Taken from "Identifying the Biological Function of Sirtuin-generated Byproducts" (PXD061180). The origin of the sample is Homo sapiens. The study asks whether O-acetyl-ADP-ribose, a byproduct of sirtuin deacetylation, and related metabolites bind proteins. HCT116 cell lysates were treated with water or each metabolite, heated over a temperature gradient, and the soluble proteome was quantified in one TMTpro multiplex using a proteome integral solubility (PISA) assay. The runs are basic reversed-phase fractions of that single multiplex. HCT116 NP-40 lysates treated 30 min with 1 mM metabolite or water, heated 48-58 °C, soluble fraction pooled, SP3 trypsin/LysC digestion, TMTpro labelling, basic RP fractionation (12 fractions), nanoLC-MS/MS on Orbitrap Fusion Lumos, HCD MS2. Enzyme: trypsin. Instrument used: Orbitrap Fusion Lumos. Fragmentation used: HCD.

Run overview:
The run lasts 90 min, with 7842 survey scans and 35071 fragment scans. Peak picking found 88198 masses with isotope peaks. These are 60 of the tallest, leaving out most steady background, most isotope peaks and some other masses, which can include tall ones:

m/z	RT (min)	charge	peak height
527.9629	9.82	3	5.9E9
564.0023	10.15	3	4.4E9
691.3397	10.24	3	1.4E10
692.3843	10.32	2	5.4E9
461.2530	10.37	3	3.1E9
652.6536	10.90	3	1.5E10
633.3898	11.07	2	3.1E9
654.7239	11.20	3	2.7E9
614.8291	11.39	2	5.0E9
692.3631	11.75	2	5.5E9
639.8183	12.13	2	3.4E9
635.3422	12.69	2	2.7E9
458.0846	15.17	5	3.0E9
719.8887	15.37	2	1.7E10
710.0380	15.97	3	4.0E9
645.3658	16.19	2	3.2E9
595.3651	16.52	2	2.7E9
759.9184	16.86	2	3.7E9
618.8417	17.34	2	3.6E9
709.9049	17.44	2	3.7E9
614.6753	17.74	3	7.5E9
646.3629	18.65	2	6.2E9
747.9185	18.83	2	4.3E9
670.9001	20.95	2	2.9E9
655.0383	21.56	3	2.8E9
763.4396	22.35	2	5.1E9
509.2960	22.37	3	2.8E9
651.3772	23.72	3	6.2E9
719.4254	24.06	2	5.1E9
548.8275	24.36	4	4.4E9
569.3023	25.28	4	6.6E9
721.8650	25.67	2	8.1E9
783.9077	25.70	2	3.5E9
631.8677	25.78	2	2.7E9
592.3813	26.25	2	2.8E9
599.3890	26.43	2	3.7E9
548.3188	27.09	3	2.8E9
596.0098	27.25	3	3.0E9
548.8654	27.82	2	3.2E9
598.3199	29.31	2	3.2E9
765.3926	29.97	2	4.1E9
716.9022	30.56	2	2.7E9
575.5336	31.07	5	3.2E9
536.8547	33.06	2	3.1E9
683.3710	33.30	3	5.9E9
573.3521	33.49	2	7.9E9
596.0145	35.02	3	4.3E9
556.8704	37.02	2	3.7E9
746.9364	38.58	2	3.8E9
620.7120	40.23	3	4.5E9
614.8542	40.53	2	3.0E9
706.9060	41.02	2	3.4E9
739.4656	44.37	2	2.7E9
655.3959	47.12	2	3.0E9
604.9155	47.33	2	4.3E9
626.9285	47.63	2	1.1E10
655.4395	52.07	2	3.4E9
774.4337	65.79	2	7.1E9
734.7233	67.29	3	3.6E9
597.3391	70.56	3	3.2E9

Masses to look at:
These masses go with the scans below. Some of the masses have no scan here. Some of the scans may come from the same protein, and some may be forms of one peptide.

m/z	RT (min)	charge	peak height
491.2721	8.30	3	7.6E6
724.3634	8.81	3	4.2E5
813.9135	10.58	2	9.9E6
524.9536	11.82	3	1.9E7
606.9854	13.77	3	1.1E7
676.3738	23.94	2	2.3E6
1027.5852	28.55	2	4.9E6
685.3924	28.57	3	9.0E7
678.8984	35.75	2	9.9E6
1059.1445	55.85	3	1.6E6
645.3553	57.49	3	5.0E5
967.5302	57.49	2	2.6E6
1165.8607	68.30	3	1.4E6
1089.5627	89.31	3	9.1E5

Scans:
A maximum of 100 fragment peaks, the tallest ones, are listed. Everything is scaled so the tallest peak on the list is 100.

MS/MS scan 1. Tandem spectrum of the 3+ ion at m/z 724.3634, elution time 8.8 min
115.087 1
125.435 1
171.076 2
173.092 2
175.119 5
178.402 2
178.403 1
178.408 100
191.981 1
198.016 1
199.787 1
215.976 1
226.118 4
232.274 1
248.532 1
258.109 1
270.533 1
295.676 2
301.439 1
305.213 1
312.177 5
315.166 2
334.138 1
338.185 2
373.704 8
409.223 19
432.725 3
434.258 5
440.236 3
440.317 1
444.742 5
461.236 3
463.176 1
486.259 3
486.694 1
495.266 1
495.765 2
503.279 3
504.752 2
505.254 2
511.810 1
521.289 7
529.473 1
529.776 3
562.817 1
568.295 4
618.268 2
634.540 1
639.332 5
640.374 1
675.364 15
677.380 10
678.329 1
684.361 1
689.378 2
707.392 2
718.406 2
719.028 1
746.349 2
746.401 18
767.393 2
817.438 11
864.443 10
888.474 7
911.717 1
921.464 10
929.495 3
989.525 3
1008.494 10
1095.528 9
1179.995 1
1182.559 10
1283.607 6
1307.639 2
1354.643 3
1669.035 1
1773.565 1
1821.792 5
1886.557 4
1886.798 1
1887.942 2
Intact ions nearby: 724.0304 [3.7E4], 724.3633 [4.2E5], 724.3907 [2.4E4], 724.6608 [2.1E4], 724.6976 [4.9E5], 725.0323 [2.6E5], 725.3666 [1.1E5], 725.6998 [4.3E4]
Interpreted peaks:
mz,ion
175.119,y(1)
312.177,y(2)
440.236,y(3)
568.295,y(4)
639.332,y(5)
767.393,y(6)
864.443,y(7)
432.725,y(7)++
921.464,y(8)
461.236,y(8)++
1008.494,y(9)
504.752,y(9)++
1095.528,y(10)
1182.559,y(11)
1283.607,y(12)
1354.643,y(13)
434.258,b(1)
521.289,b(2)
675.364,b(4)
746.401,b(5)
817.438,b(6)
888.474,b(7)
989.525,b(8)
1307.639,b(12)
503.279,b(2)-H2O
718.406,a(5)
173.092,int(AT)
226.118,int(PQ)
315.166,int(AAAT)
305.213,cleaved tag
Suggested sequence: [+304.2071]-ESPGAAATSSSGPQAQQHR 99%
Source protein: 7SK snRNA methylphosphate capping enzyme (MEPCE, Q7L2J0)

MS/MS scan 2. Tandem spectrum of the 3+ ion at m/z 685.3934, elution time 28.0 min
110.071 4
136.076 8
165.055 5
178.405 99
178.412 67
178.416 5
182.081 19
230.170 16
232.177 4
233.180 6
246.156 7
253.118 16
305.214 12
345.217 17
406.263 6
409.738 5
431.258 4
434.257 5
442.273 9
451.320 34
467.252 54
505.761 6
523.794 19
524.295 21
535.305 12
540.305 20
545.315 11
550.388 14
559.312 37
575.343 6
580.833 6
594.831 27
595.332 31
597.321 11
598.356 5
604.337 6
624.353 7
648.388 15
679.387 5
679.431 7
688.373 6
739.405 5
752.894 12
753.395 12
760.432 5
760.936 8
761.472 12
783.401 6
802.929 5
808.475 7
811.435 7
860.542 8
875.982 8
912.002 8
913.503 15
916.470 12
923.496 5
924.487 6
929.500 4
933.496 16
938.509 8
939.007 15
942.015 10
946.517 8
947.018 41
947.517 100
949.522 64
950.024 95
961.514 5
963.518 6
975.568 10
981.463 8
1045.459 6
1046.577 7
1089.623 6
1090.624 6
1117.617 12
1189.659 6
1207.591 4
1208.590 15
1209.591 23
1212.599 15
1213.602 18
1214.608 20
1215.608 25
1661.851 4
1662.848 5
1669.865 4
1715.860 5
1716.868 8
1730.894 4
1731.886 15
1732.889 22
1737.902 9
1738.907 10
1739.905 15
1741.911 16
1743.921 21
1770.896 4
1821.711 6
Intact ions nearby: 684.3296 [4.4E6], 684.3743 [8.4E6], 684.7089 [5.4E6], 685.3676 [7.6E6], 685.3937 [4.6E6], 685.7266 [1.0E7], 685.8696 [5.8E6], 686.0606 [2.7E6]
Interpreted peaks:
mz,ion
451.320,y(1)
550.388,y(2)
679.431,y(3)
808.475,y(4)
923.496,y(5)
540.305,y(6)++
760.432,y(10)++
406.263,b(1)
535.305,b(2)
648.388,b(3)
761.472,b(4)
860.542,b(5)
975.568,b(6)
688.373,b(9)++
752.894,b(10)++
679.387,precursor-H2O+++
305.214,cleaved tag
753.395,b(10)++ iso1
760.936,y(10)++ iso1
Suggested sequence: [+304.2071]-TELLVDRDEEVK[+304.2071] 90%
Source protein: Ethanolamine kinase 1 (ETNK1, Q9HBU6)

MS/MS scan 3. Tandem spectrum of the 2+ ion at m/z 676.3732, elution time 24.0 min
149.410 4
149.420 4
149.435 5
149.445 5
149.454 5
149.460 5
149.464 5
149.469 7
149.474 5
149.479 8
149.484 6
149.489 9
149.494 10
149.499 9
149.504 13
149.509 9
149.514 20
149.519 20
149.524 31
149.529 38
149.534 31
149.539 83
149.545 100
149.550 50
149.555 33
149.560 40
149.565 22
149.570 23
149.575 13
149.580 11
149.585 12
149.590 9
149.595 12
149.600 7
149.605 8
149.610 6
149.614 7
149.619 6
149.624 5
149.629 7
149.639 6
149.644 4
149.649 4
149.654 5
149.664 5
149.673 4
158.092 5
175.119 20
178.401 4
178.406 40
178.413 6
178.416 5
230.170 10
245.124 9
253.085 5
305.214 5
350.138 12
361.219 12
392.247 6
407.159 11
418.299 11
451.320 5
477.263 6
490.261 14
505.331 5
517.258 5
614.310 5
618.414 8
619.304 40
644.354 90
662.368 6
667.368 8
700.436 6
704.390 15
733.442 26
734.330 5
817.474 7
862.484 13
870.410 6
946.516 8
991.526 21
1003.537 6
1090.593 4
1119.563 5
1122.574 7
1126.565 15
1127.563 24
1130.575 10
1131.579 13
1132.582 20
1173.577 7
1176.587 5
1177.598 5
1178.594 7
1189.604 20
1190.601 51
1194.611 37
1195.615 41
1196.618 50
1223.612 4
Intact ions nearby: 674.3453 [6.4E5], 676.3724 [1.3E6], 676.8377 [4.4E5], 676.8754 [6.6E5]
Interpreted peaks:
mz,ion
175.119,y(1)
361.219,y(3)
490.261,y(4)
619.304,y(5)
734.330,y(6)
392.247,b(1)
505.331,b(2)
618.414,b(3)
733.442,b(4)
862.484,b(5)
991.526,b(6)
1090.593,b(7)
158.092,y(1)-NH3
245.124,y(2)-NH3
667.368,precursor-H2O++
305.214,cleaved tag
Suggested sequence: [+304.2071]-SLLDEEVSR 90%
Source protein: 7SK snRNA methylphosphate capping enzyme (MEPCE, Q7L2J0)

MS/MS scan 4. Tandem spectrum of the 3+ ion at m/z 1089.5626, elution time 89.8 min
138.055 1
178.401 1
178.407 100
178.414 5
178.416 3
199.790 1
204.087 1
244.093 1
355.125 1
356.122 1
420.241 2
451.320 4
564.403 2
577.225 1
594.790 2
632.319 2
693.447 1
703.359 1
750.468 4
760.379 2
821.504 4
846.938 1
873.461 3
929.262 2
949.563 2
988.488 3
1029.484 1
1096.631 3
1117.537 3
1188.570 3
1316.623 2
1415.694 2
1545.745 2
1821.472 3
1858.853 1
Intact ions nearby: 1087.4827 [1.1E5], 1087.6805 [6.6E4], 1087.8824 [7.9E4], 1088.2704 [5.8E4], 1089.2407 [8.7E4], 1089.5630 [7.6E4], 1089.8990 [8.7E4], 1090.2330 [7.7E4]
Interpreted peaks:
mz,ion
451.320,y(1)
564.403,y(2)
693.447,y(3)
750.468,y(4)
821.504,y(5)
949.563,y(6)
1096.631,y(7)
420.241,b(1)
632.319,b(3)
703.359,b(4)
760.379,b(5)
873.461,b(6)
988.488,b(7)
1117.537,b(8)
1188.570,b(9)
1316.623,b(10)
1415.694,b(11)
1858.853,b(15)
244.093,int(DAG)
Suggested sequence: [+304.2071]-DPDAGIDEAQVEQDAQALFQAGELK[+304.2071] 99%
Source protein: Annexin A5 (ANXA5, P08758)

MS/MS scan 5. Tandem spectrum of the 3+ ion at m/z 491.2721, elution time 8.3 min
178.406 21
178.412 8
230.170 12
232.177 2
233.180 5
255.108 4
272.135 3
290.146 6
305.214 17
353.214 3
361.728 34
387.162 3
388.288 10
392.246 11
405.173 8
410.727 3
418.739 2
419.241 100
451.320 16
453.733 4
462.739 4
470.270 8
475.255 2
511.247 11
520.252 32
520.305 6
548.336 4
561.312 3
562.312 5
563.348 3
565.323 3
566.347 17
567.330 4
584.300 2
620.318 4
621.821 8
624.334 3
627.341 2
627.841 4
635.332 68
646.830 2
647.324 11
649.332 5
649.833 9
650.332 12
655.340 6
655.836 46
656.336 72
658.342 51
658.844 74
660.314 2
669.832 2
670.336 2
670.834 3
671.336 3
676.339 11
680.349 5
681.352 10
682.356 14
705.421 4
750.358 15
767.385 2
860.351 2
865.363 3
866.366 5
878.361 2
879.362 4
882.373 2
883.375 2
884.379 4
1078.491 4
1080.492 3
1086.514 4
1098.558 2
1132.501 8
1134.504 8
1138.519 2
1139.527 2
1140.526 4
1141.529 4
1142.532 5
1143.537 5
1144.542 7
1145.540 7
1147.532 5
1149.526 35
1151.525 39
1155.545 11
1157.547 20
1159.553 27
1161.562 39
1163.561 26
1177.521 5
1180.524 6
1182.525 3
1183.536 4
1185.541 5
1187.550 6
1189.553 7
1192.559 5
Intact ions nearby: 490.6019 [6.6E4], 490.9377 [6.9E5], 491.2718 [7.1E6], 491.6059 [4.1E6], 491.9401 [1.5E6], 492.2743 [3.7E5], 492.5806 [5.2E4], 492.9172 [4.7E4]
Interpreted peaks:
mz,ion
451.320,y(1)
566.347,y(2)
361.728,y(3)++
419.241,y(4)++
392.246,b(1)
520.305,b(2)
635.332,b(3)
750.358,b(4)
453.733,b(5)++
511.247,b(6)++
548.336,y(2)-H2O
705.421,y(3)-NH3
353.214,y(3)-NH3++
410.727,y(4)-NH3++
387.162,int(DDR)
305.214,cleaved tag
Suggested sequence: [+304.2071]-SQDDRDK[+304.2071] 99%
Source protein: Sodium/potassium-transporting ATPase subunit beta-3 (ATP1B3, P54709)

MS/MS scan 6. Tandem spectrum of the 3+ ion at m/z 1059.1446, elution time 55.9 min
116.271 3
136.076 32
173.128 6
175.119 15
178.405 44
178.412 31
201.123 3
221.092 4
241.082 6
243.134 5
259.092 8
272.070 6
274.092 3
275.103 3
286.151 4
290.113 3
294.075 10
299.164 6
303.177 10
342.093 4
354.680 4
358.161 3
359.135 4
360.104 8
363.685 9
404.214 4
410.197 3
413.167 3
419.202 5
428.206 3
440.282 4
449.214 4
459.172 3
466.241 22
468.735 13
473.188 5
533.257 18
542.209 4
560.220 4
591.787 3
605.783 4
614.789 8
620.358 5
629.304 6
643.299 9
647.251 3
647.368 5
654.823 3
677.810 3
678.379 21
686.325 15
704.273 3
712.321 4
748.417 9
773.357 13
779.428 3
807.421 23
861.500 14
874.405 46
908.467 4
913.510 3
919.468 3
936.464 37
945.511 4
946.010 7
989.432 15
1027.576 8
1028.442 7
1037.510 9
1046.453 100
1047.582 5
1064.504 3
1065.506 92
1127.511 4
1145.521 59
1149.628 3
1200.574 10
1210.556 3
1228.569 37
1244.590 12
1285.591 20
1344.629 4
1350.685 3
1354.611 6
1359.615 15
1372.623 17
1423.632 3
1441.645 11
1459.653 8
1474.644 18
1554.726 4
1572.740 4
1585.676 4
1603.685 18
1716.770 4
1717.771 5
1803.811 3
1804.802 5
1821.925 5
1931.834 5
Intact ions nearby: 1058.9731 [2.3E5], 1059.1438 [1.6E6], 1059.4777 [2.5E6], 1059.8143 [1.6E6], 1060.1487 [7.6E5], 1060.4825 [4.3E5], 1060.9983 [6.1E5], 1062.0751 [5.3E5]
Interpreted peaks:
mz,ion
175.119,y(1)
303.177,y(2)
466.241,y(3)
629.304,y(4)
686.325,y(5)
773.357,y(6)
874.405,y(7)
989.432,y(8)
1046.453,y(9)
1145.521,y(10)
1244.590,y(11)
1359.615,y(12)
1474.644,y(13)
1603.685,y(14)
1716.770,y(15)
1803.811,y(16)
678.379,b(3)
807.421,b(4)
936.464,b(5)
1065.506,b(6)
1228.569,b(7)
1285.591,b(8)
1372.623,b(9)
1459.653,b(10)
1572.740,b(11)
1931.834,b(14)
286.151,y(2)-NH3
449.214,y(3)-NH3
1028.442,y(9)-H2O
1127.511,y(10)-H2O
1585.676,y(14)-H2O
1210.556,b(7)-H2O
1354.611,b(9)-H2O
1441.645,b(10)-H2O
1554.726,b(11)-H2O
779.428,a(4)
908.467,a(5)
1037.510,a(6)
1200.574,a(7)
1344.629,a(9)
173.128,int(SL-CO)
201.123,int(SL)
221.092,int(YG)
241.082,int(EE-H2O)
243.134,int(LE)
259.092,int(EE)
342.093,int(EDD-H2O)
358.161,int(LED)
360.104,int(EDD)
459.172,int(EDDV)
473.188,int(LEDD)
136.076,immonium Y
1717.771,y(15) iso1
1804.802,y(16) iso1
Suggested sequence: [+304.2071]-Q[-17.0265]VYEEEYGSSLEDDVVGDTSGYYQR 70%
Source protein: Annexin A5 (ANXA5, P08758), if the peptide is right

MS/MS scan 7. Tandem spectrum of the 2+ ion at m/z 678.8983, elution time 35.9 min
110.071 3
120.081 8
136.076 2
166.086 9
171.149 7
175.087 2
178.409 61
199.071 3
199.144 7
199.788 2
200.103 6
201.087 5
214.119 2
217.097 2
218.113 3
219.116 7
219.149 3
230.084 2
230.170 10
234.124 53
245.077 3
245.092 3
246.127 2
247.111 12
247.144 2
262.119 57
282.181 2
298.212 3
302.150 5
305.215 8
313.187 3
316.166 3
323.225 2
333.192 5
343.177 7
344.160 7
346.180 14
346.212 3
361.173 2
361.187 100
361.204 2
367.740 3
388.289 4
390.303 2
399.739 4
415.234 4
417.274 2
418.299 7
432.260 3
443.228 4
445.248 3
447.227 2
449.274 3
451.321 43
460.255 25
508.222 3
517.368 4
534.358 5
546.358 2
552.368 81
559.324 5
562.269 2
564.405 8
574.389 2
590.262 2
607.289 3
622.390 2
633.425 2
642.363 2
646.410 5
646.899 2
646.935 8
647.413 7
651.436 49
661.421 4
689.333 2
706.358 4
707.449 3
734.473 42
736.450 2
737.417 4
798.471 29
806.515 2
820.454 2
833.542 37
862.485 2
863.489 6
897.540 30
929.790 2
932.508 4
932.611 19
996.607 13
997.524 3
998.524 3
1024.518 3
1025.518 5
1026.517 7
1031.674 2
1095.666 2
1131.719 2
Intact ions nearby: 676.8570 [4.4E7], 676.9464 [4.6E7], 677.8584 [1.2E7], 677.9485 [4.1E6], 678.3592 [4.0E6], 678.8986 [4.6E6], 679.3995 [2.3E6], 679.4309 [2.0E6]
Interpreted peaks:
mz,ion
451.321,y(1)
552.368,y(2)
651.436,y(3)
798.471,y(4)
399.739,y(4)++
897.540,y(5)
449.274,y(5)++
996.607,y(6)
262.119,b(2)
361.187,b(3)
460.255,b(4)
559.324,b(5)
706.358,b(6)
534.358,y(2)-H2O
633.425,y(3)-H2O
734.473,y(4)-CH4SO
367.740,y(4)-CH4SO++
833.542,y(5)-CH4SO
417.274,y(5)-CH4SO++
932.611,y(6)-CH4SO
1031.674,y(7)-CH4SO
245.092,b(2)-NH3
343.177,b(3)-H2O
344.160,b(3)-NH3
443.228,b(4)-NH3
642.363,b(6)-CH4SO
689.333,b(6)-NH3
234.124,a(2)
333.192,a(3)
432.260,a(4)
646.899,precursor-CH4SO++
171.149,int(VV-CO)
199.144,int(VV)
219.116,int(VM[+15.9949]-CO)
219.149,int(FV-CO)
247.111,int(VM[+15.9949])
247.144,int(FV)
298.212,int(VVV)
346.180,int(VVM[+15.9949])
346.212,int(FVV)
445.248,int(VVVM[+15.9949])
447.227,int(VM[+15.9949]VT)
120.081,immonium F
305.215,cleaved tag
Suggested sequence: NFVVVM[+15.9949]VTK[+304.2071] 99%
Source protein: UV excision repair protein RAD23 homolog A (RAD23A, P54725) (or a close relative)

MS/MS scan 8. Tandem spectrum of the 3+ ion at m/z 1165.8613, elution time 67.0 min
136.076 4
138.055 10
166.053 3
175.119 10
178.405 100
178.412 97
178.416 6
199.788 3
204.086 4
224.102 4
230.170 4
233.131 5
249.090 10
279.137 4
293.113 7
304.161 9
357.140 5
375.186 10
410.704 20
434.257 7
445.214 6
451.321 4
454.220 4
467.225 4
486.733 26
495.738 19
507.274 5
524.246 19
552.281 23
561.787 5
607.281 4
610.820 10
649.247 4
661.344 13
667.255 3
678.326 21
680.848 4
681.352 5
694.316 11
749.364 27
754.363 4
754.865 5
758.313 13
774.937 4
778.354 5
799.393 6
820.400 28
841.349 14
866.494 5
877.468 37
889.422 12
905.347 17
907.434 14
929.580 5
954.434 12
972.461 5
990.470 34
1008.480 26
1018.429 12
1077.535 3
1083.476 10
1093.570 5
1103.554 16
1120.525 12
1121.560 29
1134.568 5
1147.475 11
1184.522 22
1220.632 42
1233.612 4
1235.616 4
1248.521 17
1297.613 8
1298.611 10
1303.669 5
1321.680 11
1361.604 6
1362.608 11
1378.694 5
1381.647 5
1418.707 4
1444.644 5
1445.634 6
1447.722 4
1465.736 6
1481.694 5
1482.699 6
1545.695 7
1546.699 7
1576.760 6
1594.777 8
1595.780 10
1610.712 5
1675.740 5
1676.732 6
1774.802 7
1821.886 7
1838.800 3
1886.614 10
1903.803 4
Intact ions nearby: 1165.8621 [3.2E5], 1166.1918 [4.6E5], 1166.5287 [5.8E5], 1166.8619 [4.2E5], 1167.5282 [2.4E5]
Interpreted peaks:
mz,ion
175.119,y(1)
304.161,y(2)
467.225,y(3)
524.246,y(4)
905.347,y(7)
1018.429,y(8)
1147.475,y(9)
1248.521,y(10)
1361.604,y(11)
434.257,b(1)
678.326,b(3)
749.364,b(4)
820.400,b(5)
907.434,b(6)
1008.480,b(7)
1121.560,b(8)
1220.632,b(9)
1321.680,b(10)
1378.694,b(11)
1465.736,b(12)
1594.777,b(13)
1444.644,y(12)-CH4SO
1545.695,y(13)-CH4SO
889.422,b(6)-H2O
990.470,b(7)-H2O
1103.554,b(8)-H2O
1303.669,b(10)-H2O
1447.722,b(12)-H2O
1576.760,b(13)-H2O
1093.570,a(8)
136.076,immonium Y
1546.699,y(13)-CH4SO iso1
1595.780,b(13) iso1
Suggested sequence: [+304.2071]-EEDAASTLVTGSEYETM[+15.9949]LTEIMSM[+31.9898]GYER 50%; [+304.2071]-EEDAASTLVTGSEYETM[+15.9949]LTEIM[+31.9898]SMGYER 40%
Same sequence; the site is what is uncertain.
Source protein: UV excision repair protein RAD23 homolog A (RAD23A, P54725)

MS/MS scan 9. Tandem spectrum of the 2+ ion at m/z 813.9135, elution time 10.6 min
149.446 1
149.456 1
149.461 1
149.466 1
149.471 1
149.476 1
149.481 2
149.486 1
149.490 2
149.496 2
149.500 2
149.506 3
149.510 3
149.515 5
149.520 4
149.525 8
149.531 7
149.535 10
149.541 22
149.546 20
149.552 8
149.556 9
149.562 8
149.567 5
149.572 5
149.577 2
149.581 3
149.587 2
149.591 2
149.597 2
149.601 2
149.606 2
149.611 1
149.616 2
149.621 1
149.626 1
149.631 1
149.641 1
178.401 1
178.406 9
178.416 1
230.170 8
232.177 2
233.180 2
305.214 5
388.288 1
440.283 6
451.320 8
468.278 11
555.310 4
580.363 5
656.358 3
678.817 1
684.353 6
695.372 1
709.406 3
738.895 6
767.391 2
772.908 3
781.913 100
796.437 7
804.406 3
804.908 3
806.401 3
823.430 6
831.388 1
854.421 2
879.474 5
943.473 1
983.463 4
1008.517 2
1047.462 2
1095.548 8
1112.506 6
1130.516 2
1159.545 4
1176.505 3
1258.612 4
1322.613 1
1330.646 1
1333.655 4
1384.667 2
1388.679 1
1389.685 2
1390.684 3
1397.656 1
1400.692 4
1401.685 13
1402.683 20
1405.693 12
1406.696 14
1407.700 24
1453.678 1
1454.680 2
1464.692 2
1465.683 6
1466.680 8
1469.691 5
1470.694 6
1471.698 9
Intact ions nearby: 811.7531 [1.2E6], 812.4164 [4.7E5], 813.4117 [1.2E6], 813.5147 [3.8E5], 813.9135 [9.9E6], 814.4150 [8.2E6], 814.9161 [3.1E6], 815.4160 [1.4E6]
Interpreted peaks:
mz,ion
451.320,y(1)
580.363,y(2)
709.406,y(3)
796.437,y(4)
943.473,y(5)
1159.545,y(7)
468.278,b(1)
555.310,b(2)
684.353,b(3)
831.388,b(4)
1047.462,b(6)
1176.505,b(7)
879.474,y(5)-CH4SO
1008.517,y(6)-CH4SO
1095.548,y(7)-CH4SO
767.391,b(4)-CH4SO
854.421,b(5)-CH4SO
983.463,b(6)-CH4SO
1112.506,b(7)-CH4SO
440.283,a(1)
656.358,a(3)
781.913,precursor-CH4SO++
804.908,precursor-H2O++
305.214,cleaved tag
Suggested sequence: [+304.2071]-YSEM[+15.9949]SEEK[+304.2071] 90%
Source protein: U2 snRNP-associated SURP motif-containing protein (U2SURP, O15042)

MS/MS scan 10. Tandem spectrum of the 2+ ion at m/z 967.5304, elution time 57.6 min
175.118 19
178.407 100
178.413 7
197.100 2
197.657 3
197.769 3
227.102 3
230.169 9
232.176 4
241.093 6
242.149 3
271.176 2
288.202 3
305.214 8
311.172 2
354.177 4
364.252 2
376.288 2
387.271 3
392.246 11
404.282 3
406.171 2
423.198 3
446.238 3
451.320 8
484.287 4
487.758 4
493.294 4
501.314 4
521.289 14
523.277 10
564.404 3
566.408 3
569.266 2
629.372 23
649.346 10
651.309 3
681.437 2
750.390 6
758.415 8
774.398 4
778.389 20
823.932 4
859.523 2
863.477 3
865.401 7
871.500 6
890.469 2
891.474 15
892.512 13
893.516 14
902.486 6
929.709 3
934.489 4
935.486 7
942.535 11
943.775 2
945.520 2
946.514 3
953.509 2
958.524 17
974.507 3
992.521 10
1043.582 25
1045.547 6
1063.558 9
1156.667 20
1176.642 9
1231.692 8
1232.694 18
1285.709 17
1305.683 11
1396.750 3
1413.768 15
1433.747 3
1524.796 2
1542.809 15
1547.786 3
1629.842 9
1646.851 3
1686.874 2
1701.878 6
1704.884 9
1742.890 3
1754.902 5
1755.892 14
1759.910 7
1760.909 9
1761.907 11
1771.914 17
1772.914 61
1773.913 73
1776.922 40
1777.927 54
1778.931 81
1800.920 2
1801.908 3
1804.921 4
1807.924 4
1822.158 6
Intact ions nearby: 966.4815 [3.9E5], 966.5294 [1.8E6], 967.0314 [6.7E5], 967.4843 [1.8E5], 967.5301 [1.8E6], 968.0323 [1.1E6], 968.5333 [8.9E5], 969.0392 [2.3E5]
Interpreted peaks:
mz,ion
175.118,y(1)
288.202,y(2)
387.271,y(3)
501.314,y(4)
629.372,y(5)
758.415,y(6)
871.500,y(7)
942.535,y(8)
1043.582,y(9)
1156.667,y(10)
1285.709,y(11)
1413.768,y(12)
1542.809,y(13)
392.246,b(1)
521.289,b(2)
649.346,b(3)
778.389,b(4)
891.474,b(5)
992.521,b(6)
1063.558,b(7)
1176.642,b(8)
1305.683,b(9)
1433.747,b(10)
1547.786,b(11)
1646.851,b(12)
271.176,y(2)-NH3
484.287,y(4)-NH3
1396.750,y(12)-NH3
1524.796,y(13)-H2O
974.507,b(6)-H2O
1045.547,b(7)-H2O
364.252,a(1)
493.294,a(2)
750.390,a(4)
863.477,a(5)
958.524,precursor-H2O++
305.214,cleaved tag
Suggested sequence: [+304.2071]-SEQEITALEQNVIR 99%
Source protein: Isoform 4 of Leucine-rich repeat flightless-interacting protein 1 (LRRFIP1, Q32MZ4-4)

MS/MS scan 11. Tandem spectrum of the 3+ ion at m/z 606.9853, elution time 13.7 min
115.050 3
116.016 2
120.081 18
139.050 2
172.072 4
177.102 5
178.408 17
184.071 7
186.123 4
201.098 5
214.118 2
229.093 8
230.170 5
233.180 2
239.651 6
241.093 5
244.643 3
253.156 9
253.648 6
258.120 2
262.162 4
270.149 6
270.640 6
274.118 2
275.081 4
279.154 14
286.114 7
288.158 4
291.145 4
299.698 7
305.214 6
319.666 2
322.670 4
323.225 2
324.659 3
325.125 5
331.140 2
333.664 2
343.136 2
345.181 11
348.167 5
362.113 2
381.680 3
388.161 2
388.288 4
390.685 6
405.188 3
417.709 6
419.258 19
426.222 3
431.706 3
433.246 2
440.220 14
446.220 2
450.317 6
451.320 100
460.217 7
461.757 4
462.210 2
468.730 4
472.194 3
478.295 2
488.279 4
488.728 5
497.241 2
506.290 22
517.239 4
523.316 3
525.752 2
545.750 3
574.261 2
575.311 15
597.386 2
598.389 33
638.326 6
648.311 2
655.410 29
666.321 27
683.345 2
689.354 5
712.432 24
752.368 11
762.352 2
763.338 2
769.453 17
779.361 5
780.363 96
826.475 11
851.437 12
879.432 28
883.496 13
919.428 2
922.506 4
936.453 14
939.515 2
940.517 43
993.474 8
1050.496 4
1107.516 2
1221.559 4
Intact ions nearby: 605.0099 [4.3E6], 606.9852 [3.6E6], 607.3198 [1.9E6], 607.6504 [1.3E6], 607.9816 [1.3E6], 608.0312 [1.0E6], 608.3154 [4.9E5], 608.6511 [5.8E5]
Interpreted peaks:
mz,ion
451.320,y(1)
598.389,y(2)
299.698,y(2)++
655.410,y(3)
712.432,y(4)
769.453,y(5)
826.475,y(6)
883.496,y(7)
940.517,y(8)
419.258,b(1)
506.290,b(2)
666.321,b(3)
780.363,b(4)
879.432,b(5)
936.453,b(6)
993.474,b(7)
1050.496,b(8)
1107.516,b(9)
1221.559,b(11)
488.279,b(2)-H2O
648.311,b(3)-H2O
762.352,b(4)-H2O
763.338,b(4)-NH3
919.428,b(6)-NH3
478.295,a(2)
638.326,a(3)
752.368,a(4)
851.437,a(5)
115.050,int(GG)
172.072,int(GGG)
186.123,int(NV-CO)
214.118,int(NV)
229.093,int(GGGG)
275.081,int(C[+57.0215]N)
362.113,int(SC[+57.0215]N)
120.081,immonium F
305.214,cleaved tag
Suggested sequence: [+304.2071]-NSC[+57.0215]NVGGGGGGFK[+304.2071] 99%
Source protein: 7SK snRNA methylphosphate capping enzyme (MEPCE, Q7L2J0)

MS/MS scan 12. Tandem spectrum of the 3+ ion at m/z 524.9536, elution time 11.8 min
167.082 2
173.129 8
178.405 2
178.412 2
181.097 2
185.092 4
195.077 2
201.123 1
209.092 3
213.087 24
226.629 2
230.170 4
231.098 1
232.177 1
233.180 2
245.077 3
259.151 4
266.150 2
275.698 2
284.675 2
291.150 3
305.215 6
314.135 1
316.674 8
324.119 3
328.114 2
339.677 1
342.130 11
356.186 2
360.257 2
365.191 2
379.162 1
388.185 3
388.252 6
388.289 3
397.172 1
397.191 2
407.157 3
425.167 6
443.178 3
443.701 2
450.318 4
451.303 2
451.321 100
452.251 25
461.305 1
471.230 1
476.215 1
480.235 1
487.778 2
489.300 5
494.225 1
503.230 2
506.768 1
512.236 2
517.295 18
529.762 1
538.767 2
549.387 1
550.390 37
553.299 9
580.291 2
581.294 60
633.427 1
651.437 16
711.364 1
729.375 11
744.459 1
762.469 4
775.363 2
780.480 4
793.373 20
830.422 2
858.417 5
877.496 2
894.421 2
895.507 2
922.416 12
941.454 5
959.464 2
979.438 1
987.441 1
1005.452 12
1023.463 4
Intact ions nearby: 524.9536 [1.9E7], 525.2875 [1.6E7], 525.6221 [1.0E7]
Interpreted peaks:
mz,ion
451.321,y(1)
550.390,y(2)
275.698,y(2)++
651.437,y(3)
780.480,y(4)
895.507,y(5)
452.251,b(1)
581.294,b(2)
793.373,b(4)
922.416,b(5)
1023.463,b(6)
633.427,y(3)-H2O
762.469,y(4)-H2O
877.496,y(5)-H2O
487.778,y(6)-H2O++
517.295,b(2)-CH4SO
729.375,b(4)-CH4SO
775.363,b(4)-H2O
858.417,b(5)-CH4SO
959.464,b(6)-CH4SO
1005.452,b(6)-H2O
553.299,a(2)
894.421,a(5)
173.129,int(TV-CO)
185.092,int(PD-CO)
201.123,int(TV)
213.087,int(PD)
231.098,int(ET)
245.077,int(DE)
324.119,int(EPD-H2O)
342.130,int(EPD)
443.178,int(PDET)
305.215,cleaved tag
Suggested sequence: [+304.2071]-M[+15.9949]EPDETVK[+304.2071] 99%
Source protein: UV excision repair protein RAD23 homolog A (RAD23A, P54725)

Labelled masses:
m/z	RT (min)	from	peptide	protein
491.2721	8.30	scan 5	[+304.2071]-SQDDRDK[+304.2071]	ATP1B3
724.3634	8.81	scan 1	[+304.2071]-ESPGAAATSSSGPQAQQHR	MEPCE
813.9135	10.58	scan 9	[+304.2071]-YSEM[+15.9949]SEEK[+304.2071]	U2SURP
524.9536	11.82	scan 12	[+304.2071]-M[+15.9949]EPDETVK[+304.2071]	RAD23A
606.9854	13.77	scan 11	[+304.2071]-NSC[+57.0215]NVGGGGGGFK[+304.2071]	MEPCE
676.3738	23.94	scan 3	[+304.2071]-SLLDEEVSR	MEPCE
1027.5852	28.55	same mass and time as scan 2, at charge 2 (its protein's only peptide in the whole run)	[+304.2071]-TELLVDRDEEVK[+304.2071]	ETNK1 (rests on one peptide)
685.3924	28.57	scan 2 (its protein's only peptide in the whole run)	[+304.2071]-TELLVDRDEEVK[+304.2071]	ETNK1 (rests on one peptide)
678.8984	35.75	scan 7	NFVVVM[+15.9949]VTK[+304.2071]	RAD23A (or a close relative)
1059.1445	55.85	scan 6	[+304.2071]-Q[-17.0265]VYEEEYGSSLEDDVVGDTSGYYQR (uncertain)	ANXA5, if the peptide is right
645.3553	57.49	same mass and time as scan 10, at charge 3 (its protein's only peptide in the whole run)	[+304.2071]-SEQEITALEQNVIR	LRRFIP1 (rests on one peptide)
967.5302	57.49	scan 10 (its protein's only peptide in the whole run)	[+304.2071]-SEQEITALEQNVIR	LRRFIP1 (rests on one peptide)
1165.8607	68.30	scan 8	[+304.2071]-EEDAASTLVTGSEYETM[+15.9949]LTEIMSM[+31.9898]GYER (site uncertain)	RAD23A
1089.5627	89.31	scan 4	[+304.2071]-DPDAGIDEAQVEQDAQALFQAGELK[+304.2071]	ANXA5

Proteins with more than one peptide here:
- Scans 1, 3 and 11: 3 peptides of 7SK snRNA methylphosphate capping enzyme (MEPCE, Q7L2J0). These scans cover residues 68-86, 151-163 and 199-207 of its 689 residues.
- Scans 7, 8 and 12: 3 peptides of UV excision repair protein RAD23 homolog A (RAD23A, P54725). These scans cover residues 19-26, 70-78 and 150-177 of its 363 residues. 1 of the peptides could also come from a close relative.